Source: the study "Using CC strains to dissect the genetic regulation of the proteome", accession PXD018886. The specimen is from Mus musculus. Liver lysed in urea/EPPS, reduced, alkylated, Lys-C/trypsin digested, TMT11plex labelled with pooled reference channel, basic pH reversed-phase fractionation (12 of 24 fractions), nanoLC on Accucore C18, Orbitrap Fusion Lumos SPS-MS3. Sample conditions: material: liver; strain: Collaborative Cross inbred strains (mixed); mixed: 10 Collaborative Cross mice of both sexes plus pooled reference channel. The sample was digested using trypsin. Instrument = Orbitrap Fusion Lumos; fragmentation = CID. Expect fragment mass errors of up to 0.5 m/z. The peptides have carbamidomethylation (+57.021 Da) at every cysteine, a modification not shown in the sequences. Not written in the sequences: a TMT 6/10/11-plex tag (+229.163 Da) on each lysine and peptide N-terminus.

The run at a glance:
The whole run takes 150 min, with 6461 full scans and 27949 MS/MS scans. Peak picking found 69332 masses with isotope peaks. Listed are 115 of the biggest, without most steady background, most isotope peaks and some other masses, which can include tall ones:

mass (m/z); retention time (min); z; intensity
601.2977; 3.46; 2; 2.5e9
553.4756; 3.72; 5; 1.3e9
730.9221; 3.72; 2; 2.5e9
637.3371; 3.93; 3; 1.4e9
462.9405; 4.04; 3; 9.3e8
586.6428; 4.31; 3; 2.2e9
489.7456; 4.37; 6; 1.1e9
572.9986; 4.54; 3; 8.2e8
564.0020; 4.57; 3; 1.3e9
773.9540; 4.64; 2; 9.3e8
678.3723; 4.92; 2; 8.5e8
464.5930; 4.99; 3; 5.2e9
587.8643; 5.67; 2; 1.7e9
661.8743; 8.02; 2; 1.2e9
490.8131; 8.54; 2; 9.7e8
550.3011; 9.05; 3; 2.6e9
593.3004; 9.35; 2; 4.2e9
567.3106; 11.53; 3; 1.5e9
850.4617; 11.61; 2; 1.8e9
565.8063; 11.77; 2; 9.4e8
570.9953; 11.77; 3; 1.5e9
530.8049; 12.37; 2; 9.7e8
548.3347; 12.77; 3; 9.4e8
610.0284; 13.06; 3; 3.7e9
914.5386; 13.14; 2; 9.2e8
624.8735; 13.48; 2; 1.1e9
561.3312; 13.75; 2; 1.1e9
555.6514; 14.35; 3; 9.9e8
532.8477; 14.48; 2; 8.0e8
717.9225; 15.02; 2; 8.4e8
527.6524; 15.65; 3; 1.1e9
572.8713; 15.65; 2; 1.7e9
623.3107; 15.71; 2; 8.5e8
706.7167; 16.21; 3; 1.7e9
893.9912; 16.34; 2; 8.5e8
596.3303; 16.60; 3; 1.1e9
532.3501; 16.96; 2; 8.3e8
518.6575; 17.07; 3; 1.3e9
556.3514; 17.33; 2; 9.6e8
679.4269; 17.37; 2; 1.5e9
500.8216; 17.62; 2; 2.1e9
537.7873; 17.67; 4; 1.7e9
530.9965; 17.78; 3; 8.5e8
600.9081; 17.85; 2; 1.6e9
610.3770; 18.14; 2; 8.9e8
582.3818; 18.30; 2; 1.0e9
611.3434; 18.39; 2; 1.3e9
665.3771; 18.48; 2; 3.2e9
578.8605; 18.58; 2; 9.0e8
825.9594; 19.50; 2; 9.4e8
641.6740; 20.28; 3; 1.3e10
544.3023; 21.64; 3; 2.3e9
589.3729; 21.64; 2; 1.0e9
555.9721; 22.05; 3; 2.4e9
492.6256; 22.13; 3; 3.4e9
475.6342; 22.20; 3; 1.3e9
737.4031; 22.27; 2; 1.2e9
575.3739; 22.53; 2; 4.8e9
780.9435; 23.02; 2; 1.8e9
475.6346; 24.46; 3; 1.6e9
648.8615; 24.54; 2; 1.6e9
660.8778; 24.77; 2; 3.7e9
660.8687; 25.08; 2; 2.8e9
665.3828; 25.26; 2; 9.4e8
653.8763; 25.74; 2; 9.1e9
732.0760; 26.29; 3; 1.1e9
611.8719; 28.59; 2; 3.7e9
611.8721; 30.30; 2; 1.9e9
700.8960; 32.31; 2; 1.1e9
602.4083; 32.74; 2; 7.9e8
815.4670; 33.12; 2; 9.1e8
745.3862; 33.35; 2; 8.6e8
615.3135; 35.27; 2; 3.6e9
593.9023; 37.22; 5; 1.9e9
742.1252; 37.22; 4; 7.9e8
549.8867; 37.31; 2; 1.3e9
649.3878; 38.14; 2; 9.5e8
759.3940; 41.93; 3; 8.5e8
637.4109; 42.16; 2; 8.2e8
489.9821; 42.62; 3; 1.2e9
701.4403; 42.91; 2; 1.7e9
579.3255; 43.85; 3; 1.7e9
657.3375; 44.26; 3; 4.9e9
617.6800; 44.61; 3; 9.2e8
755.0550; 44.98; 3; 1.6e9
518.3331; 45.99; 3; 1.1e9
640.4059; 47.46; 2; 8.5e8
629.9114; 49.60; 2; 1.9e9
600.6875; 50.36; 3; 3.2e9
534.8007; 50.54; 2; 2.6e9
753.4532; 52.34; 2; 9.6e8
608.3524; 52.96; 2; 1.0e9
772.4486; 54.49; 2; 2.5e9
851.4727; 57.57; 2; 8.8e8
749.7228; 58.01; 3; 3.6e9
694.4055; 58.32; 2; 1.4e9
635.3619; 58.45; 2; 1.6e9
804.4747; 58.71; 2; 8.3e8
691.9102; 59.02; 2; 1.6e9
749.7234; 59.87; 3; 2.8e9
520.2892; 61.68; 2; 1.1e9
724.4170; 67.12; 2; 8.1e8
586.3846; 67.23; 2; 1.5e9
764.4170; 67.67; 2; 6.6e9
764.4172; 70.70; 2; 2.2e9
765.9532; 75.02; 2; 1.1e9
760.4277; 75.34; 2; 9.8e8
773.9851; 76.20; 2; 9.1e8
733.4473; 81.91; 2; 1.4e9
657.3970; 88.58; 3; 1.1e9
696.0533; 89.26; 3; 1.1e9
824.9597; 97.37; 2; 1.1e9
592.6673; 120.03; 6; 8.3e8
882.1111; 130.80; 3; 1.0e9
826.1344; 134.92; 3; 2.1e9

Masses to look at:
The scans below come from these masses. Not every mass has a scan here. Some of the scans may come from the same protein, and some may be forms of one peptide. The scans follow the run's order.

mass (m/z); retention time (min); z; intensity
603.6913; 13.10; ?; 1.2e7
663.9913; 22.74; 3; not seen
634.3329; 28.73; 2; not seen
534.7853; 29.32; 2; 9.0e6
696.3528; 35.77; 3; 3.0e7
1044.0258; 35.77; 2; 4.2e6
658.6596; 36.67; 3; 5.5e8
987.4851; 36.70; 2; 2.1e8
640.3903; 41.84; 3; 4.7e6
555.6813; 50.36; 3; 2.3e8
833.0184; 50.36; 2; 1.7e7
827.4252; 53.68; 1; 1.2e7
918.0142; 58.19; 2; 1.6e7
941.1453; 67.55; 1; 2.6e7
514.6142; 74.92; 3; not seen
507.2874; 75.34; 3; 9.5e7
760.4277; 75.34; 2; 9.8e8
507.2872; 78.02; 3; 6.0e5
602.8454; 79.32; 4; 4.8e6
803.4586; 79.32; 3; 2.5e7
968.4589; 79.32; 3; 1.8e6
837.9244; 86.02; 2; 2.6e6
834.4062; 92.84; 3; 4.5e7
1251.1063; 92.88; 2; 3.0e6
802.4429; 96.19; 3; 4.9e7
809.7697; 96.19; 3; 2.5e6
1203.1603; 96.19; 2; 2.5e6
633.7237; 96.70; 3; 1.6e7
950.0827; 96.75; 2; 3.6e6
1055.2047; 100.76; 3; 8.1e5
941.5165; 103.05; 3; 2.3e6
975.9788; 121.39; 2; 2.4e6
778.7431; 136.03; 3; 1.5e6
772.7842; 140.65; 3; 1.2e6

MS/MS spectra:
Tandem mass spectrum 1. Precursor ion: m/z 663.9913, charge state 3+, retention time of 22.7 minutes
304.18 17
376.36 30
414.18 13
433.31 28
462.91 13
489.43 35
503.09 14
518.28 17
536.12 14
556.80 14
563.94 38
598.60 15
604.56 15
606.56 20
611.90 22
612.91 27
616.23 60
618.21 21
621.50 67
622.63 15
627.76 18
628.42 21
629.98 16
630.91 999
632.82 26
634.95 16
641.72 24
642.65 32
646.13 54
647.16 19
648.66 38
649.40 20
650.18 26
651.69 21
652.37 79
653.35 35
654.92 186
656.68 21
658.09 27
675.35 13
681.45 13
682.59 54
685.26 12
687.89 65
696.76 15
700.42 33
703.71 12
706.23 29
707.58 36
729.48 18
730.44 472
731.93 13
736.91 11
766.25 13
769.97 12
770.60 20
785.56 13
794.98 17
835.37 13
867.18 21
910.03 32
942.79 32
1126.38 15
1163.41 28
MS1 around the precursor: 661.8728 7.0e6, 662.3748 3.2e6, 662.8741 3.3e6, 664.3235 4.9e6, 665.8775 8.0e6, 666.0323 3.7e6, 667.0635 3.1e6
First choice: DASINPPM(ox)CLQDVER [99%]
From: Carboxylesterase 3A (Ces3a, Q63880)
Ion assignments:
* 630.91 = y10^2
* 730.44 = b5
* 687.89 = y11^2
* 646.13 = y5
* 1163.41 = y9
* 658.09 = precursor-H2O^3
* 647.16 = y5 13C

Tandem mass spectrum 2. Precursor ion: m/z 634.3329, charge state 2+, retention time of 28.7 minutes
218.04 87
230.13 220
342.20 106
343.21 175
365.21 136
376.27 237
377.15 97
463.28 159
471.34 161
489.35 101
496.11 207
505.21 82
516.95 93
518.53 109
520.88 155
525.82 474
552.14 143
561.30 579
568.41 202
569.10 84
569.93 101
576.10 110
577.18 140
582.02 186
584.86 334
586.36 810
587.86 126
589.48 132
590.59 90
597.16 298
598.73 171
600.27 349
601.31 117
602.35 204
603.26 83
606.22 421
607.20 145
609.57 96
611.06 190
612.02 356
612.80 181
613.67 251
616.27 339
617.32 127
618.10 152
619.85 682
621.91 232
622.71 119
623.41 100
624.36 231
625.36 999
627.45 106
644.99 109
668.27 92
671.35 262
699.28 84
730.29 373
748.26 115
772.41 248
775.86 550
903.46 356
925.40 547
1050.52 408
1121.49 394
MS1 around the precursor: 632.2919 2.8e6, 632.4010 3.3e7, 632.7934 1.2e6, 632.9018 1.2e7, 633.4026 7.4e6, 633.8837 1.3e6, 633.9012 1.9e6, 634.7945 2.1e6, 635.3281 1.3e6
First choice: QLSLTMM(ox)AQ [80%]; alternatively LQSLTMM(ox)AQ [15%]
From: Carboxylesterase 3A (Ces3a, Q63880) (or a close relative), if the peptide is right
Ion assignments for the first candidate:
* 625.36 = precursor-H2O^2
* 1050.52 = b7
* 1121.49 = b8
* 903.46 = b6
* 597.16 = y5
* 671.35 = b4
* 772.41 = b5
* 496.11 = y4
* 471.34 = b2
* 365.21 = y3
* 218.04 = y2

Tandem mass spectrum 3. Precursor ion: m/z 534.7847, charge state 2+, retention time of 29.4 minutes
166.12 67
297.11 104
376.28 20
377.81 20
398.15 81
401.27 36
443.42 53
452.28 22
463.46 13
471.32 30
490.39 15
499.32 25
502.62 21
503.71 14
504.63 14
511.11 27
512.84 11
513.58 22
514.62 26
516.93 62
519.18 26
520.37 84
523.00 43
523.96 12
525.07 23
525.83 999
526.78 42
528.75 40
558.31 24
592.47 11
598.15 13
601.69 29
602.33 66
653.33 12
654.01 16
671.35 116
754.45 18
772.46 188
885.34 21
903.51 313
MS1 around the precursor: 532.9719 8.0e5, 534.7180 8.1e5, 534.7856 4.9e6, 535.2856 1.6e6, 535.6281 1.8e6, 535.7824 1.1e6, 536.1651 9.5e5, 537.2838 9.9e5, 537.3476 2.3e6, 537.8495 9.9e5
First choice: QLSLTMM(ox) [99%]
From: Carboxylesterase 3A (Ces3a, Q63880) (or a close relative)
Ion assignments:
* 525.83 = precursor-H2O^2
* 903.51 = b6
* 772.46 = b5
* 671.35 = b4
* 297.11 = y2
* 398.15 = y3
* 166.12 = y1
* 443.42 = a2
* 471.32 = b2
* 511.11 = y4
* 558.31 = b3
* 754.45 = b5-H2O

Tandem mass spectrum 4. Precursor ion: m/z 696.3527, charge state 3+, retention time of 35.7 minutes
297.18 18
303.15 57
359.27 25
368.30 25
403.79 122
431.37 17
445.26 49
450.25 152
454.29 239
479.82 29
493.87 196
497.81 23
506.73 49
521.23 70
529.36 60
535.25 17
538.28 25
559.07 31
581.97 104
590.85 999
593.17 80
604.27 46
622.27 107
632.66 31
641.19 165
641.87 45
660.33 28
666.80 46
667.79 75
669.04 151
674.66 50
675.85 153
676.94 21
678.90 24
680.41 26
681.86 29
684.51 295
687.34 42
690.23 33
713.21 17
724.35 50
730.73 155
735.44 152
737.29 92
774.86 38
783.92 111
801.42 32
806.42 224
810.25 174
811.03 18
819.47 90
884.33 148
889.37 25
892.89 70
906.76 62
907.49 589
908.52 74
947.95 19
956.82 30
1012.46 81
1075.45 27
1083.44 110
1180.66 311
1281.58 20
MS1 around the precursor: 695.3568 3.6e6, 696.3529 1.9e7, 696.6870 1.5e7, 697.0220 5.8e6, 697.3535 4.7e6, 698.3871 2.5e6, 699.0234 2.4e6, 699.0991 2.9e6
First choice: ASFSLATPAQM(ox)DTAFQR [99%]
From: Kynurenine/alpha-aminoadipate aminotransferase, mitochondrial (Aadat, Q9WVM8)
Ion assignments:
* 590.85 = y10^2
* 907.49 = b7
* 1180.66 = y10
* 454.29 = b7^2
* 806.42 = b6
* 493.87 = b8-H2O^2
* 641.19 = y11^2
* 675.85 = b11^2
* 735.44 = b5
* 450.25 = y3
* 884.33 = y7
* 403.79 = b6^2
* 783.92 = b13^2
* 1083.44 = y9
* 622.27 = y5 or b4
* 581.97 = y10-H2O^2
* 737.29 = y6
* 819.47 = b14^2
* 1012.46 = y8
* 908.52 = b7 13C
* 892.89 = b15^2
* 521.23 = y4
* 529.36 = b9-H2O^2
* 303.15 = y2
* 506.73 = y8^2
* 666.80 = b11-H2O^2
* 774.86 = b13-H2O^2
* 1075.45 = b9
* 538.28 = b9^2
* 889.37 = b7-H2O
* 497.81 = y8-H2O^2
* 1281.58 = y11
* 535.25 = b3

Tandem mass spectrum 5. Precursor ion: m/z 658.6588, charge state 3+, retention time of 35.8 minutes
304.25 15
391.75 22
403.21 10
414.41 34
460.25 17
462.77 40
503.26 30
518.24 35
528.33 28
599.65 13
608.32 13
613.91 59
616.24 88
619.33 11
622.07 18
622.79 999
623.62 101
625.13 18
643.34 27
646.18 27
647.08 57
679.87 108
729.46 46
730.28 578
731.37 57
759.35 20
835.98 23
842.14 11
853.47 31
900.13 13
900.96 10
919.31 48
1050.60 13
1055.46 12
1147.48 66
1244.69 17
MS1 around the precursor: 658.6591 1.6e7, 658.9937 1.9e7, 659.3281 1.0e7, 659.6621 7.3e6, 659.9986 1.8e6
Relative to scan 1, this peptide measures about 16.00 Da lighter. The peaks in common include scan 1's b5 and y5. Moved by the same mass, divided by the ion's charge: that scan's y9 to 1147.48, y10^2 to 622.79, y11^2 to 679.87.
First choice: DASINPPMCLQDVER [99%]
From: Carboxylesterase 3A (Ces3a, Q63880)
Ion assignments:
* 622.79 = y10^2
* 730.28 = b5
* 679.87 = y11^2
* 616.24 = b4
* 1147.48 = y9
* 613.91 = y10-H2O^2
* 731.37 = b5 13C
* 919.31 = y7
* 462.77 = b7^2
* 518.24 = y4
* 503.26 = b3
* 528.33 = b8^2
* 646.18 = y5
* 835.98 = b13^2
* 759.35 = y6
* 1055.46 = b8

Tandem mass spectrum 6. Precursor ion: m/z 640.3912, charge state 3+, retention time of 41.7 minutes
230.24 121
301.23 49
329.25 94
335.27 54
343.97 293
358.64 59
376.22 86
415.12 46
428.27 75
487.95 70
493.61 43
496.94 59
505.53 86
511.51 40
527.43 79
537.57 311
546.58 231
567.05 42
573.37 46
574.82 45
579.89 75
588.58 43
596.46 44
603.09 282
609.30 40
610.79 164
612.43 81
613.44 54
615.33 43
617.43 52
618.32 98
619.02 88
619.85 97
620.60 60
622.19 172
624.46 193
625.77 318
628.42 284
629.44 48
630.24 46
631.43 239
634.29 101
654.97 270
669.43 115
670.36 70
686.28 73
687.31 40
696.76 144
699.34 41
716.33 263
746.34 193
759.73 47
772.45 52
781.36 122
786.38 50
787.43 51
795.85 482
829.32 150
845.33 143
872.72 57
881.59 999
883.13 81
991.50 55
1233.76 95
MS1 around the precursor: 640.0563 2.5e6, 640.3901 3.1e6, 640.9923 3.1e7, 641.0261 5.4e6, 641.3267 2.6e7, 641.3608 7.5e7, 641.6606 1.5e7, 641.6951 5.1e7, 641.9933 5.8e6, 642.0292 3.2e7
First choice: VVVTASFGIEPGRK isolated at M+1 [98%]
From: Acyl-CoA synthetase short-chain family member 3, mitochondrial (Acss3, Q14DH7)
Ion assignments:
* 795.85 = y13^2
* 343.97 = y4^2
* 628.42 = b4
* 746.34 = y12^2
* 610.79 = y9^2
* 696.76 = y11^2
* 669.43 = y4-NH3
* 634.29 = precursor-H2O^3
* 329.25 = b1
* 376.22 = y1
* 527.43 = b3
* 428.27 = b2
* 686.28 = y4
* 301.23 = a1
* 629.44 = b4 13C
* 493.61 = y7^2
* 567.05 = y8^2
* 699.34 = b5
* 687.31 = y4 13C

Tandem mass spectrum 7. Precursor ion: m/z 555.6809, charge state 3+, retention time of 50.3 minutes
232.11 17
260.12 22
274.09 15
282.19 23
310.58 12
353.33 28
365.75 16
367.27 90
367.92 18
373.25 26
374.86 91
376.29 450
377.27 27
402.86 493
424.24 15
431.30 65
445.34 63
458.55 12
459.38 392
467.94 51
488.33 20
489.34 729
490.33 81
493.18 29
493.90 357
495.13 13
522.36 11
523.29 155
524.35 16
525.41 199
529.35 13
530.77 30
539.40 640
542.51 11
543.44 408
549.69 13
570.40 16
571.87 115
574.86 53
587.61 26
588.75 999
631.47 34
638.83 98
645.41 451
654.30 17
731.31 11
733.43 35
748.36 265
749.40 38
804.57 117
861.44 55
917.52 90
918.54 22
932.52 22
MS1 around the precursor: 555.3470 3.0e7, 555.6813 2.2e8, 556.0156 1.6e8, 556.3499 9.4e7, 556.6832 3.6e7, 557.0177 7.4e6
First choice: GHVPLALCVLK [99%]
From: Acyl-CoA synthetase short-chain family member 3, mitochondrial (Acss3, Q14DH7)
Ion assignments:
* 588.75 = b9^2
* 489.34 = y2
* 539.40 = b8^2
* 402.86 = b6^2
* 645.41 = b10^2
* 376.29 = y1
* 459.38 = b7^2
* 748.36 = y4
* 523.29 = b3 or y7^2
* 804.57 = b6
* 571.87 = y8^2
* 374.86 = y4^2
* 917.52 = b7
* 367.27 = b5^2
* 490.33 = y2 13C
* 431.30 = y5^2
* 861.44 = y5
* 749.40 = y4 13C
* 733.43 = b5
* 377.27 = y1 13C
* 932.52 = y6
* 918.54 = b7 13C

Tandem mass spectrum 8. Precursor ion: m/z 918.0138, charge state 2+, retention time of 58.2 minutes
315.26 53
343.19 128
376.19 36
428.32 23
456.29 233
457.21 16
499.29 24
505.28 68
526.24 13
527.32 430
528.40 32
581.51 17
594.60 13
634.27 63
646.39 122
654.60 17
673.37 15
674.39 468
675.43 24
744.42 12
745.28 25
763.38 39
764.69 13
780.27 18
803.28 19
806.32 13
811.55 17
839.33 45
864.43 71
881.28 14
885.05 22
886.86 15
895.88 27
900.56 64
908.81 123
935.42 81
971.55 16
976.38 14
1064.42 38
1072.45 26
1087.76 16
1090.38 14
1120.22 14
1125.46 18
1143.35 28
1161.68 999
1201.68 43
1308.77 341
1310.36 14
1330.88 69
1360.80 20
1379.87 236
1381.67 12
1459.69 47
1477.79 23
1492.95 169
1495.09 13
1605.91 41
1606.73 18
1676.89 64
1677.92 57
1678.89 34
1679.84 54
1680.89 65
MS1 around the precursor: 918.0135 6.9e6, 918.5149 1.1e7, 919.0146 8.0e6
First choice: LLAFPEATEEEK [99%]
From: Carboxylesterase 3A (Ces3a, Q63880) (or a close relative)
Ion assignments:
* 1161.68 = y8
* 674.39 = b4
* 527.32 = b3
* 1308.77 = y9
* 1379.87 = y10
* 456.29 = b2
* 1492.95 = y11
* 343.19 = b1
* 908.81 = precursor-H2O^2
* 646.39 = a4
* 935.42 = y6
* 864.43 = y5
* 505.28 = y2
* 900.56 = b6
* 634.27 = y3
* 315.26 = a1
* 1459.69 = b11
* 1201.68 = b9
* 763.38 = y4
* 1064.42 = y7
* 376.19 = y1
* 528.40 = b3 13C
* 1072.45 = b8
* 745.28 = y4-H2O
* 499.29 = a3
* 675.43 = b4 13C
* 428.32 = a2
* 971.55 = b7
* 457.21 = b2 13C

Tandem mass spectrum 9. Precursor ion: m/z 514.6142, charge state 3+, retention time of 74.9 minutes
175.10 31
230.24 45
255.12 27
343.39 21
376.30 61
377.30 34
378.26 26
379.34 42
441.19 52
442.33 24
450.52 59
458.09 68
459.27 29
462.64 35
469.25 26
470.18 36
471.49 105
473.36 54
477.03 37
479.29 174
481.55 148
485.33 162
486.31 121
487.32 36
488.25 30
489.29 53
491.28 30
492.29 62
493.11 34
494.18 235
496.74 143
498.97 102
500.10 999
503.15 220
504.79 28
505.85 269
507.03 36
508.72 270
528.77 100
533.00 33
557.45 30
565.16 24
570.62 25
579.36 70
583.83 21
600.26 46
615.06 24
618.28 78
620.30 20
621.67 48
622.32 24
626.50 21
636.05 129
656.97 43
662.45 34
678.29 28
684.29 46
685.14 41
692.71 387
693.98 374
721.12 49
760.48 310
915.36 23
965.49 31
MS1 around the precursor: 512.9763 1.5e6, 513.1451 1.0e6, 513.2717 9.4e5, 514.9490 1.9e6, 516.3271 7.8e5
First choice: LQFWTETLPR with a sodium ion in place of a proton (+21.982 Da); the site is not settled [40%]
From: Carboxylesterase 3A (Ces3a, Q63880) (or a close relative), if the peptide is right
Ion assignments:
* 508.72 = precursor-H2O^3
* 636.05 = b8^2
* 471.49 = b2
* 528.77 = b6^2
* 618.28 = b3
* 175.10 = y1
* 343.39 = b1

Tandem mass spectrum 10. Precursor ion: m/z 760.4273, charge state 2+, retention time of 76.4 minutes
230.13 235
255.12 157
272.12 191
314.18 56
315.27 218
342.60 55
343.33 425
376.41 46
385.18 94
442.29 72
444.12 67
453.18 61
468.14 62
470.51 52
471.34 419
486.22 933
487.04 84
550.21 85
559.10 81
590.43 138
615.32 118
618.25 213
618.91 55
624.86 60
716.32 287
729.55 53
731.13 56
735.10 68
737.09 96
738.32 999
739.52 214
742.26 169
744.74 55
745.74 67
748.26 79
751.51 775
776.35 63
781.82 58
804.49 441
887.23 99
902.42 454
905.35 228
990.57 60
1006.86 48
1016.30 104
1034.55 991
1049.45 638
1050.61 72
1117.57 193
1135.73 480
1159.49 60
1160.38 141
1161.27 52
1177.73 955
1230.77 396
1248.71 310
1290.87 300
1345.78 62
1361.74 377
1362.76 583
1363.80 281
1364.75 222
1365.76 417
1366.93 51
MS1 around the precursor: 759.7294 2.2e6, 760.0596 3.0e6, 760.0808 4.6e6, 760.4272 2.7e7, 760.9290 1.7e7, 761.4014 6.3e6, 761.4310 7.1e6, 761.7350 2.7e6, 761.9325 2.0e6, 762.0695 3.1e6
First choice: LQFWTETLPR [99%]
From: Carboxylesterase 3A (Ces3a, Q63880) (or a close relative)
Ion assignments:
* 1034.55 = b6
* 1177.73 = y9
* 486.22 = y4
* 751.51 = precursor-H2O^2
* 1049.45 = y8
* 1135.73 = b7
* 902.42 = y7
* 804.49 = b4
* 343.33 = b1
* 471.34 = b2
* 1230.77 = b8-H2O
* 1248.71 = b8
* 716.32 = y6
* 905.35 = b5
* 315.27 = a1
* 618.25 = b3
* 1117.57 = b7-H2O
* 272.12 = y2
* 255.12 = y2-NH3
* 590.43 = a3
* 615.32 = y5
* 385.18 = y3
* 487.04 = y4 13C
* 1050.61 = y8 13C
* 776.35 = a4
* 1345.78 = b9
* 453.18 = b2-H2O
* 1159.49 = y9-H2O

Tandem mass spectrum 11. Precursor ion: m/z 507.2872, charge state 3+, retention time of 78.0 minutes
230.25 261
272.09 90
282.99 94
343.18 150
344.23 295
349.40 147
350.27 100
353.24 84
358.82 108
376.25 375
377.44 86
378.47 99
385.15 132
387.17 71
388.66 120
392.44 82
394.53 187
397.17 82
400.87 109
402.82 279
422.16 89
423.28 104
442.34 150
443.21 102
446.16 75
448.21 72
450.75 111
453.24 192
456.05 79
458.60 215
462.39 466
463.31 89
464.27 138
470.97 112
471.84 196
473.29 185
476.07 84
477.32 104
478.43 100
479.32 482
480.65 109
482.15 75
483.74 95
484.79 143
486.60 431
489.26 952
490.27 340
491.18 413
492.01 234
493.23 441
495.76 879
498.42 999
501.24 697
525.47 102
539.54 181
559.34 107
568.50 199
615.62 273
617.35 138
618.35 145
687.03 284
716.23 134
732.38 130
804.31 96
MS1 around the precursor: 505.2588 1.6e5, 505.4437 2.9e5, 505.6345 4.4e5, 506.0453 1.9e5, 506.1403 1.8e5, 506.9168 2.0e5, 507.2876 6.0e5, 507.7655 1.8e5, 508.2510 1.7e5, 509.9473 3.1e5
First choice: LQFWTETLPR [99%]
From: Carboxylesterase 3A (Ces3a, Q63880) (or a close relative)
Ion assignments:
* 486.60 = y4
* 615.62 = y5
* 568.50 = b7^2
* 358.82 = y6^2
* 525.47 = y8^2

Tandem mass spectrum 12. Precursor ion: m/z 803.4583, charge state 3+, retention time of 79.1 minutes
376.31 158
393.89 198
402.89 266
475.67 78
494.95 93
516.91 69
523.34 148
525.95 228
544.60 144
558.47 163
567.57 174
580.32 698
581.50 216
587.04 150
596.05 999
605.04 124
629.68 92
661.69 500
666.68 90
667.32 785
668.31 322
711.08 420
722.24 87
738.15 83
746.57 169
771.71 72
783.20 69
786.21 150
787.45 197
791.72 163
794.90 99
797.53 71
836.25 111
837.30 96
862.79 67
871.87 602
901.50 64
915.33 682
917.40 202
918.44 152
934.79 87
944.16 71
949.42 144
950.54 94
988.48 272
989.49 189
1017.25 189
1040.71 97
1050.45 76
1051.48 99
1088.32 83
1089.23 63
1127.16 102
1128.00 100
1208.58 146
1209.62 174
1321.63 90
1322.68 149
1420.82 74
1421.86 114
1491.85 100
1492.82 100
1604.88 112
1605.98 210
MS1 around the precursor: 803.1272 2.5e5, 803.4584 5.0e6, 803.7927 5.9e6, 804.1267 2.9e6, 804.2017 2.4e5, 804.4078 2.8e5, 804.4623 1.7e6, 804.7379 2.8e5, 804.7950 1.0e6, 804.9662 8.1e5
First choice: VTYENLTTGIVAIHSGFK [99%]
From: 2-methoxy-6-polyprenyl-1,4-benzoquinol methylase, mitochondrial (Coq5, Q9CXI0)
Ion assignments:
* 596.05 = b9-H2O^2
* 667.32 = y4
* 580.32 = y3
* 915.33 = b15^2
* 871.87 = b14^2
* 661.69 = b10^2
* 711.08 = b11^2
* 668.31 = y4 13C
* 988.48 = y7
* 402.89 = y5^2
* 581.50 = y3 13C
* 917.40 = y6
* 787.45 = y13^2 or y5-NH3
* 1017.25 = b17^2
* 989.49 = y7 13C
* 746.57 = b12^2
* 376.31 = y1
* 918.44 = y6 13C
* 523.34 = y2
* 1208.58 = b9
* 949.42 = b6
* 605.04 = b9^2
* 1604.88 = b13
* 836.25 = b5
* 1491.85 = b12
* 1492.82 = b12 13C
* 1040.71 = y17^2
* 950.54 = b6 13C
* 494.95 = y7^2
* 629.68 = y10^2
* 1321.63 = b10
* 722.24 = b4
* 1050.45 = b7
* 1420.82 = b11
* 797.53 = precursor-H2O^3

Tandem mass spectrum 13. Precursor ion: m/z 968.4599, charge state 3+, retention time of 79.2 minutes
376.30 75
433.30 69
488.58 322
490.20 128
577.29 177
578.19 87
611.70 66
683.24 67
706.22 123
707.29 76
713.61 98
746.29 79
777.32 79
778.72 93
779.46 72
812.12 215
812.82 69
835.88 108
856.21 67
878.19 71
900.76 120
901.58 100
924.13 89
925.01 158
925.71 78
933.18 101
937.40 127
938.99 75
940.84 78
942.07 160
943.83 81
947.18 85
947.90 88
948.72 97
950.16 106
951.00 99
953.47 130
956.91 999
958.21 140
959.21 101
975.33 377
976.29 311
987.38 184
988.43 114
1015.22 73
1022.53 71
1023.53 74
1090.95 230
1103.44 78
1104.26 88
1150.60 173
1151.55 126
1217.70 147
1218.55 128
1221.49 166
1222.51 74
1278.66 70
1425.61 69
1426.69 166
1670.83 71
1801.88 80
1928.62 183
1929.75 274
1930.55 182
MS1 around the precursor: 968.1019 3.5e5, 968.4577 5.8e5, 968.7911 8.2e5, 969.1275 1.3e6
First choice: FYFNGEYAGFDEMQPTAESGGK [99%]
From: Phosphoserine phosphatase (Psph, Q99LS3)
Ion assignments:
* 975.33 = y8
* 488.58 = y8^2
* 987.38 = b6
* 1928.62 = b14
* 577.29 = y4
* 1150.60 = b7
* 1221.49 = b8
* 490.20 = y3
* 1151.55 = b7 13C
* 706.22 = y5
* 900.76 = b13^2
* 988.43 = b6 13C
* 578.19 = y4 13C
* 777.32 = y6
* 1103.44 = y9
* 376.30 = y1
* 1222.51 = b8 13C
* 1023.53 = y17^2
* 878.19 = y7
* 1278.66 = b9
* 1425.61 = b10
* 433.30 = y2

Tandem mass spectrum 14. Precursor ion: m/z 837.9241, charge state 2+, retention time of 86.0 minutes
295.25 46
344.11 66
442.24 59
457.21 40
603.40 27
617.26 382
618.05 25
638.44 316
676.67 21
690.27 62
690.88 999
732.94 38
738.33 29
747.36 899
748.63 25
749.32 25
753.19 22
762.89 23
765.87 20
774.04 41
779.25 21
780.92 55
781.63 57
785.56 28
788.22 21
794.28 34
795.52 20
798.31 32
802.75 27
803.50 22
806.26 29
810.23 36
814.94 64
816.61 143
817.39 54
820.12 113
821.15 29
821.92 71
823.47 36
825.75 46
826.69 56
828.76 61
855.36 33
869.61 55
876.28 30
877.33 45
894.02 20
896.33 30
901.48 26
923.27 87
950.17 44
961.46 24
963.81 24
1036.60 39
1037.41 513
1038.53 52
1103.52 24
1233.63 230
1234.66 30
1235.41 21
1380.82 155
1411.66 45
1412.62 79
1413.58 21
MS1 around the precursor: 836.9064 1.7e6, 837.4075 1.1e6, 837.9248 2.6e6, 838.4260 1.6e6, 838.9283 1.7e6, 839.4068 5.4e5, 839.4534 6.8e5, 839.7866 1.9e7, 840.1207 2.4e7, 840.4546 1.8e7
First choice: YLQDAGCPVFLY [99%]
From: Carboxylesterase 3A (Ces3a, Q63880)
Ion assignments:
* 1037.41 = b7
* 617.26 = b3-NH3
* 638.44 = y5
* 1233.63 = b9
* 1380.82 = b10
* 820.12 = b5
* 442.24 = y3
* 1038.53 = b7 13C
* 295.25 = y2
* 877.33 = b6
* 855.36 = y7
* 798.31 = y6
* 1234.66 = b9 13C
* 821.15 = b5 13C
* 749.32 = b4

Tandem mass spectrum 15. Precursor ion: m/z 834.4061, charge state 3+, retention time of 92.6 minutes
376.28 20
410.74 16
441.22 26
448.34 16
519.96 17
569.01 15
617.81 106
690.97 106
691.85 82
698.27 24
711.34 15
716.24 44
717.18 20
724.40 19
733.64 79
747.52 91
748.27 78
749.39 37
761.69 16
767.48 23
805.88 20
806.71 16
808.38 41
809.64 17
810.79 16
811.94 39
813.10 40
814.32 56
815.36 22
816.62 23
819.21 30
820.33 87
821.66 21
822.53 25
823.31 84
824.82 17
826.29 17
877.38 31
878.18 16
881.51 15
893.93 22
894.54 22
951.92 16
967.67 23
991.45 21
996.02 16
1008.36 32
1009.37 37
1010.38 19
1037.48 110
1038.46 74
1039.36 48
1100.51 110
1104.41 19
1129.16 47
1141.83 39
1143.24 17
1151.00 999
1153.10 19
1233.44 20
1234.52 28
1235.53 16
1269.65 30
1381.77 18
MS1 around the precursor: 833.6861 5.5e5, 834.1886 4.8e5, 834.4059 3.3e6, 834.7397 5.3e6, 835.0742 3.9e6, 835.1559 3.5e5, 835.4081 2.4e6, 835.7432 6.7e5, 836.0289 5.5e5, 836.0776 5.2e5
Relative to scan 14, the neutral mass is about 826.36 Da heavier. Recurring here: that scan's b5, b6, b7 and b9.
First choice: YLQDAGCPVFLYEFQHTPS [99%]
From: Carboxylesterase 3A (Ces3a, Q63880)
Ion assignments:
* 1037.48 = b7
* 690.97 = b10^2
* 747.52 = b11^2
* 820.33 = b5
* 1038.46 = b7 13C
* 716.24 = y6
* 813.10 = y13^2
* 1008.36 = y8
* 877.38 = b6
* 441.22 = y4
* 698.27 = y6-H2O
* 717.18 = y6 13C
* 1233.44 = b9

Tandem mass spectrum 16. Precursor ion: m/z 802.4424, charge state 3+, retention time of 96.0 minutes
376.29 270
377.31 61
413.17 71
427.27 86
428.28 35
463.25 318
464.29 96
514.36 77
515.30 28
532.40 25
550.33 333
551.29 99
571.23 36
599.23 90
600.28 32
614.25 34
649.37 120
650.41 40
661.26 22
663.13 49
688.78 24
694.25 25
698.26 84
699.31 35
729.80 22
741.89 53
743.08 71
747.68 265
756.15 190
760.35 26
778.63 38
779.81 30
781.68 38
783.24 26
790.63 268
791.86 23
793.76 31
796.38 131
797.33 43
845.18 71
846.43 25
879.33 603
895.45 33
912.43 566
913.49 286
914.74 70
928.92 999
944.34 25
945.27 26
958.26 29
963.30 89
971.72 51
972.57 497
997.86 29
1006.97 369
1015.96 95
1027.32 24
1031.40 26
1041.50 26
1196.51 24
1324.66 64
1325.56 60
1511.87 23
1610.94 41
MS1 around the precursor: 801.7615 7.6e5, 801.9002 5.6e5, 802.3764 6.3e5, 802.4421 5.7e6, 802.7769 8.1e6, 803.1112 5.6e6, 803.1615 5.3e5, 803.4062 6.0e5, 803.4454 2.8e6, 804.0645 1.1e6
First choice: VVADGAGLPGEEWVFVSSK [99%]
From: GDP-L-fucose synthase (Gfus, P23591)
Ion assignments:
* 928.92 = b16^2
* 879.33 = b15^2
* 912.43 = b8
* 1006.97 = b18-H2O^2
* 550.33 = y3
* 463.25 = y2
* 913.49 = b8 13C
* 376.29 = y1
* 747.68 = y11^2
* 756.15 = b13^2
* 649.37 = y4
* 551.29 = y3 13C
* 464.29 = y2 13C
* 1015.96 = b18^2
* 963.30 = b17-H2O^2
* 1324.66 = b12
* 377.31 = y1 13C
* 1325.56 = b12 13C
* 650.41 = y4 13C
* 428.28 = b2
* 614.25 = b4
* 895.45 = y6

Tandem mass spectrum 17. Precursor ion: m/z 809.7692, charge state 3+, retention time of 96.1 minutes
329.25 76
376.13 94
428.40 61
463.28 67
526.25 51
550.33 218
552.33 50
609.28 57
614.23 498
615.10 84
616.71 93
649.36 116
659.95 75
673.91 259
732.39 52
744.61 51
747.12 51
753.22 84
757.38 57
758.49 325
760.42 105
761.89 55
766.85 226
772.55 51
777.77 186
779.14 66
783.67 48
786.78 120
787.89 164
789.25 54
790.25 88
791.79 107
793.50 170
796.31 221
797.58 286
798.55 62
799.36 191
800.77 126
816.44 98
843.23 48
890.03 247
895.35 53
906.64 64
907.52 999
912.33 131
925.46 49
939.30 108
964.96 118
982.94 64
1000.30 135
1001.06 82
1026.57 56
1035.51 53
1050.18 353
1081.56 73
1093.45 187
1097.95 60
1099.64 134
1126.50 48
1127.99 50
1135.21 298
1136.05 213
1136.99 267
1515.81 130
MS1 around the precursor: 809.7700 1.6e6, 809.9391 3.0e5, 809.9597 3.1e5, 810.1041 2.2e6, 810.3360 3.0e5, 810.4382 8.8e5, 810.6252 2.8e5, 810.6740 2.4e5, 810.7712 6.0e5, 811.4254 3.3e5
Against scan 16, this peptide measures about 21.98 Da heavier. Recurring here: scan 16's b2, b4, b8, y1, y2, y3, y4 and y6. Moved by the same mass, divided by the ion's charge: scan 16's b13^2 to 766.85, b15^2 to 890.03, b18^2 to 1026.57, y11^2 to 758.49.
First choice: VVADGAGLPGEEWVFVSSK and a sodium ion in place of a proton (+21.982 Da), position not fixed by the fragments [90%]
From: GDP-L-fucose synthase (Gfus, P23591)
Ion assignments:
* 907.52 = y15^2
* 614.23 = b4
* 1050.18 = y18^2
* 758.49 = y11^2
* 673.91 = b12^2
* 890.03 = b15^2
* 766.85 = b13^2
* 796.31 = y5
* 550.33 = y3
* 799.36 = b7
* 1000.30 = y17^2
* 912.33 = b8
* 1515.81 = y11
* 964.96 = y16^2
* 649.36 = y4
* 939.30 = b16^2
* 816.44 = b14^2
* 376.13 = y1
* 615.10 = b4 13C
* 329.25 = b1
* 1081.56 = y7
* 463.28 = y2
* 982.94 = b17^2
* 428.40 = b2
* 609.28 = b11^2
* 1026.57 = b18^2
* 895.35 = y6
* 843.23 = y13^2

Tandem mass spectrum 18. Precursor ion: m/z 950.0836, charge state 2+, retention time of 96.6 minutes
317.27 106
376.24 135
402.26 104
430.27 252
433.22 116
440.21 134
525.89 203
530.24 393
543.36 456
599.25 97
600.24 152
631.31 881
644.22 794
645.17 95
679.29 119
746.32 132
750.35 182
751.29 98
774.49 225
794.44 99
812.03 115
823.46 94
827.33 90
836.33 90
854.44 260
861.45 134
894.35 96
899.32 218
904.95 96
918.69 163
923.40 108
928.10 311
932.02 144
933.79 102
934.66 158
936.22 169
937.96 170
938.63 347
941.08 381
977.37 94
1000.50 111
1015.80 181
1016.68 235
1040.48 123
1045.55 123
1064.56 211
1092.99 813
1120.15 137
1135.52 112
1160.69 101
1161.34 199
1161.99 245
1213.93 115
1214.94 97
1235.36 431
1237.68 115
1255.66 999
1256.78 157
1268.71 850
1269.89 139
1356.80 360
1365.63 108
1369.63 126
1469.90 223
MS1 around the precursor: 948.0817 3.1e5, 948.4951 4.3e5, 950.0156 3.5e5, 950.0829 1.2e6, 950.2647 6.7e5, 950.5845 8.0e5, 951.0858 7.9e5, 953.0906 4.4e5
First choice: SILTPLVSLDTPGK [99%]
From: Glyoxalase domain-containing protein 4 (Glod4, Q9CPV4)
Ion assignments:
* 1255.66 = y10
* 631.31 = y4
* 1268.71 = b10
* 644.22 = b4
* 543.36 = b3
* 530.24 = y3
* 941.08 = precursor-H2O^2
* 1356.80 = y11
* 854.44 = b6
* 430.27 = b2
* 1469.90 = y12
* 1256.78 = y10 13C
* 1269.89 = b10 13C
* 376.24 = y1
* 746.32 = y5
* 1369.63 = b11
* 1040.48 = b8
* 1045.55 = y8
* 433.22 = y2
* 1237.68 = y10-H2O
* 317.27 = b1
* 402.26 = a2
* 645.17 = b4 13C

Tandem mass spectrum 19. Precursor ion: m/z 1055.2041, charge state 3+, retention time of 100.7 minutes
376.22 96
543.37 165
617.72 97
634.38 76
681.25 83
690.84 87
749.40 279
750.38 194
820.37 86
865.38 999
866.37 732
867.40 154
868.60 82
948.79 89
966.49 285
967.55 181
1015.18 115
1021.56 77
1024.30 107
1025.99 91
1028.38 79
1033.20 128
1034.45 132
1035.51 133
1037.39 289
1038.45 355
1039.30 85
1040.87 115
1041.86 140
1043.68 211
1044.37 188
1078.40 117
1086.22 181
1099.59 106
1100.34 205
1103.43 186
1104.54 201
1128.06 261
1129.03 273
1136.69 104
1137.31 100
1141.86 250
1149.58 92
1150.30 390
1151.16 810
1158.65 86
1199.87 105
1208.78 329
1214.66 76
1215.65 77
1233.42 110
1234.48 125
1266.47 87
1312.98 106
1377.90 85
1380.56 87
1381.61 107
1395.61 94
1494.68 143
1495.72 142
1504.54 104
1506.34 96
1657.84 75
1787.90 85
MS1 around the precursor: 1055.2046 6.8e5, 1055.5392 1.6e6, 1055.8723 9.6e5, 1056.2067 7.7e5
Compared with scan 15, the neutral mass is about 662.39 Da heavier. Recurring here: scan 15's b5 and b7. Shifted by that mass: scan 15's y4 to 1103.43 (y8 here).
First choice: YLQDAGCPVFLYEFQHTPSSFAK [99%]
From: Carboxylesterase 3A (Ces3a, Q63880)
Ion assignments:
* 865.38 = y6
* 1150.30 = b17^2
* 1037.39 = b7
* 966.49 = y7
* 749.40 = b4
* 1103.43 = y8
* 967.55 = y7 13C
* 1099.59 = b16^2
* 376.22 = y1
* 1380.56 = b10
* 820.37 = b5
* 681.25 = y4
* 1215.65 = b9-H2O
* 1214.66 = y9-NH3
* 634.38 = b3

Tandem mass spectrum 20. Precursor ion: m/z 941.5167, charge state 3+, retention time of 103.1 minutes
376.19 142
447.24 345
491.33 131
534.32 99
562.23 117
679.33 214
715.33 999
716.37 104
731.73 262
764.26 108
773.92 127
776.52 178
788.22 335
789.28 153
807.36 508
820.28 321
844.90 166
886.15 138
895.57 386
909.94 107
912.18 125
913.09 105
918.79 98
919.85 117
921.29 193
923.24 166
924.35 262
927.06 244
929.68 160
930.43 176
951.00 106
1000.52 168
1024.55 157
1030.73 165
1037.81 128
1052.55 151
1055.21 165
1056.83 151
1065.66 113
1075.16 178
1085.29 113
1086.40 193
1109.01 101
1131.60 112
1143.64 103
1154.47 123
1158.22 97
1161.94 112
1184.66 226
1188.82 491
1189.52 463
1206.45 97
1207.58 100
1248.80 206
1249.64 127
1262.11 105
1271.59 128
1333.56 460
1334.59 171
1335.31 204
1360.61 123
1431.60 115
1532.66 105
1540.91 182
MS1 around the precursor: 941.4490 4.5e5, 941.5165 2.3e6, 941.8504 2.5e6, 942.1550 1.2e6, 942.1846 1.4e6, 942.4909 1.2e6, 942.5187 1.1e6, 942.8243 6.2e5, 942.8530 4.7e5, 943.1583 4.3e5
First choice: no reliable match

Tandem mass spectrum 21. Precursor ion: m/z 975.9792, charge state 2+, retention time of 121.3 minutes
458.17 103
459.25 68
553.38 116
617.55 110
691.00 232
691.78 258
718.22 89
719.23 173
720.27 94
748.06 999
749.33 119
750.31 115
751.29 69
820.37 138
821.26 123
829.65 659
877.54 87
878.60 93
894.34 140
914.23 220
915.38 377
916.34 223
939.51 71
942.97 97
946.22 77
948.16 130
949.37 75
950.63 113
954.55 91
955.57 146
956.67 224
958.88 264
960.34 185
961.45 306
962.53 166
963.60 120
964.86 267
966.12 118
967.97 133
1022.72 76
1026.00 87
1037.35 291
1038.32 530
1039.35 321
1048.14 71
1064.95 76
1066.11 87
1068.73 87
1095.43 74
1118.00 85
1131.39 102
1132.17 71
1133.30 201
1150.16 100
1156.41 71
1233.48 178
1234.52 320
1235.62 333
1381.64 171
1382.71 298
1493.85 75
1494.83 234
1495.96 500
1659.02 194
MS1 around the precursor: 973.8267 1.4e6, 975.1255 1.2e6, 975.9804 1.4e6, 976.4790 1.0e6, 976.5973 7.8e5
Compared with scan 14, this peptide measures about 276.11 Da heavier. Recurring here: that scan's b4, b5, b6, b7 and b9. Shifted by that mass: scan 14's y3 to 718.22 (y5 here), y5 to 914.23 (y7 here), y7 to 1131.39 (y9 here).
First choice: YLQDAGCPVFLYEF [65%]
From: Carboxylesterase 3A (Ces3a, Q63880), if the peptide is right
Ion assignments:
* 1037.35 = b7
* 914.23 = y7
* 1233.48 = b9
* 820.37 = b5
* 749.33 = b4
* 458.17 = y3
* 1131.39 = y9
* 718.22 = y5
* 877.54 = b6
* 1493.85 = b11

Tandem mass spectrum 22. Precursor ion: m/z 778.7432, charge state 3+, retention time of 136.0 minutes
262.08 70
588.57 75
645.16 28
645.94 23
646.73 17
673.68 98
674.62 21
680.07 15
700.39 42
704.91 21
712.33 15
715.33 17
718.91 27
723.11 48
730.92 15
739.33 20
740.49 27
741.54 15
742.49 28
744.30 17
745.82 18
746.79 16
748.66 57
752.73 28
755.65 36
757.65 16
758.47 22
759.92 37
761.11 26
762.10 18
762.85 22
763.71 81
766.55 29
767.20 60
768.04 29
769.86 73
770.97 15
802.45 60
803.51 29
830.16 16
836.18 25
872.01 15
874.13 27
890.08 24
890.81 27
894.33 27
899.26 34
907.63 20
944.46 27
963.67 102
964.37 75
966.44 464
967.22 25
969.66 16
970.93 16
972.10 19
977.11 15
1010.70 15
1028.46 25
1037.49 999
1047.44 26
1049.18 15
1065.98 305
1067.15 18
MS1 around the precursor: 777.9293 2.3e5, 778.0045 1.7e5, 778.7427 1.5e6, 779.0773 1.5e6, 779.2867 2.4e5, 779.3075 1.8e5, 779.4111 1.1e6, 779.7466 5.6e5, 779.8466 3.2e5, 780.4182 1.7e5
First choice: QFPTVPYLLGVTNHEFGW [50%]
From: Carboxylesterase 3A (Ces3a, Q63880) (or a close relative), if the peptide is right
Ion assignments:
* 1037.49 = b16^2
* 1065.98 = b17^2
* 963.67 = b15^2
* 673.68 = b10^2
* 262.08 = y2
* 802.45 = b5
* 723.11 = b11^2
* 803.51 = b5 13C

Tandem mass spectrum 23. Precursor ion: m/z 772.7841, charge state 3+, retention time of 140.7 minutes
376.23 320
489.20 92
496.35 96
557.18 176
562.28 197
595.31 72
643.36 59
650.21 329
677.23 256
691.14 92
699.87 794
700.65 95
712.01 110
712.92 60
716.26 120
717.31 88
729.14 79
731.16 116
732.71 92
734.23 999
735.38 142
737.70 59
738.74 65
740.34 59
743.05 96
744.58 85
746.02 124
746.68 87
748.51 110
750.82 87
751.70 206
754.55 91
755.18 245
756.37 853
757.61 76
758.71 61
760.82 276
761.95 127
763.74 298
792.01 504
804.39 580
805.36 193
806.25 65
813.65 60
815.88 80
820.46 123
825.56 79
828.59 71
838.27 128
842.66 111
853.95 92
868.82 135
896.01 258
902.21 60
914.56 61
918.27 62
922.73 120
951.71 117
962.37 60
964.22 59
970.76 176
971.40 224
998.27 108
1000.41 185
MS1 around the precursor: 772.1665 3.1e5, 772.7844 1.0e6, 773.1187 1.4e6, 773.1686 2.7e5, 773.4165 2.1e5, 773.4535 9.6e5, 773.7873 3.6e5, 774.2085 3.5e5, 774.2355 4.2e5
First choice: SFQVIPVIGEVIAGDWK [99%]
From: 2-methoxy-6-polyprenyl-1,4-benzoquinol methylase, mitochondrial (Coq5, Q9CXI0)
Ion assignments:
* 734.23 = y4
* 756.37 = b12^2
* 699.87 = b11^2
* 804.39 = b5
* 792.01 = b13^2
* 650.21 = b10^2
* 376.23 = y1
* 677.23 = y3
* 562.28 = y2
* 805.36 = y5
* 557.18 = b8^2
* 735.38 = y4 13C
* 820.46 = b14^2
* 806.25 = y5 13C
* 813.65 = y13^2

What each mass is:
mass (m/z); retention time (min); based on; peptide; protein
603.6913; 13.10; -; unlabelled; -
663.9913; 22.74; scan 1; DASINPPM(ox)CLQDVER; Ces3a
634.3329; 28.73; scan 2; QLSLTMM(ox)AQ (uncertain); Ces3a (or a close relative), if the peptide is right
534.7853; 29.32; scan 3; QLSLTMM(ox); Ces3a (or a close relative)
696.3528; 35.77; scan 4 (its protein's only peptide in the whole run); ASFSLATPAQM(ox)DTAFQR; Aadat (rests on one peptide)
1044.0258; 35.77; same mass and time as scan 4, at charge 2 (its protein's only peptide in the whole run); ASFSLATPAQM(ox)DTAFQR; Aadat (rests on one peptide)
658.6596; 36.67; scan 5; DASINPPMCLQDVER; Ces3a
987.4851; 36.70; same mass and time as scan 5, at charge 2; DASINPPMCLQDVER; Ces3a
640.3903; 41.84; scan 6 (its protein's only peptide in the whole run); VVVTASFGIEPGRK isolated at M+1; Acss3 (rests on one peptide)
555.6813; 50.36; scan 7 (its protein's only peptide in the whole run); GHVPLALCVLK; Acss3 (rests on one peptide)
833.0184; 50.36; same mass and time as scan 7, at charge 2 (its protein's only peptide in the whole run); GHVPLALCVLK; Acss3 (rests on one peptide)
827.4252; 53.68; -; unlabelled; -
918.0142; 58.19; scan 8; LLAFPEATEEEK; Ces3a (or a close relative)
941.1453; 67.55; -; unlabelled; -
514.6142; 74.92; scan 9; LQFWTETLPR with a sodium ion in place of a proton (+21.982 Da); the site is not settled (only a guess); Ces3a (or a close relative), if the peptide is right
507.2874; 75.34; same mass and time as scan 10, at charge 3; LQFWTETLPR; Ces3a (or a close relative)
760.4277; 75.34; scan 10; LQFWTETLPR; Ces3a (or a close relative)
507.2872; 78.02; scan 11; LQFWTETLPR; Ces3a (or a close relative)
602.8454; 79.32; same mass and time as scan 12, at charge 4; VTYENLTTGIVAIHSGFK; Coq5
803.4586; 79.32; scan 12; VTYENLTTGIVAIHSGFK; Coq5
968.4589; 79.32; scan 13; FYFNGEYAGFDEMQPTAESGGK; Psph
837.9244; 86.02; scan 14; YLQDAGCPVFLY; Ces3a
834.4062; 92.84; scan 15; YLQDAGCPVFLYEFQHTPS; Ces3a
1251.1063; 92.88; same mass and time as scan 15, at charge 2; YLQDAGCPVFLYEFQHTPS; Ces3a
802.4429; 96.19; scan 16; VVADGAGLPGEEWVFVSSK; Gfus
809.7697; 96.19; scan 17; VVADGAGLPGEEWVFVSSK with a sodium ion in place of a proton (+21.982 Da) (unlocalised); Gfus
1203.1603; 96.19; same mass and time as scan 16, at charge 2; VVADGAGLPGEEWVFVSSK; Gfus
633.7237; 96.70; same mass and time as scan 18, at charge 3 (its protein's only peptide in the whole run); SILTPLVSLDTPGK; Glod4 (rests on one peptide)
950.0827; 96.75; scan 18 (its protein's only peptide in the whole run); SILTPLVSLDTPGK; Glod4 (rests on one peptide)
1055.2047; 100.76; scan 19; YLQDAGCPVFLYEFQHTPSSFAK; Ces3a
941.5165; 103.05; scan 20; unlabelled; -
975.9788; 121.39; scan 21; YLQDAGCPVFLYEF (uncertain); Ces3a, if the peptide is right
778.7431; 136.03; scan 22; QFPTVPYLLGVTNHEFGW (only a guess); Ces3a (or a close relative), if the peptide is right
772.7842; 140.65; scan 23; SFQVIPVIGEVIAGDWK; Coq5

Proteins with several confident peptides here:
- Scans 1, 3, 5, 8, 10, 11, 14, 15 and 19: 7 peptides of Carboxylesterase 3A (Ces3a, Q63880). These scans cover residues 92-106, 428-450, 479-497 and 544-553 of its 571 residues. 3 of the peptides could also come from a close relative. Scans 2, 9, 21 and 22 may belong here too.
- Scans 6 and 7: 2 peptides of Acyl-CoA synthetase short-chain family member 3, mitochondrial (Acss3, Q14DH7). These scans cover residues 213-226 and 590-600 of its 682 residues.
- Scans 12 and 23: 2 peptides of 2-methoxy-6-polyprenyl-1,4-benzoquinol methylase, mitochondrial (Coq5, Q9CXI0). These scans cover residues 263-279 and 309-326 of its 327 residues.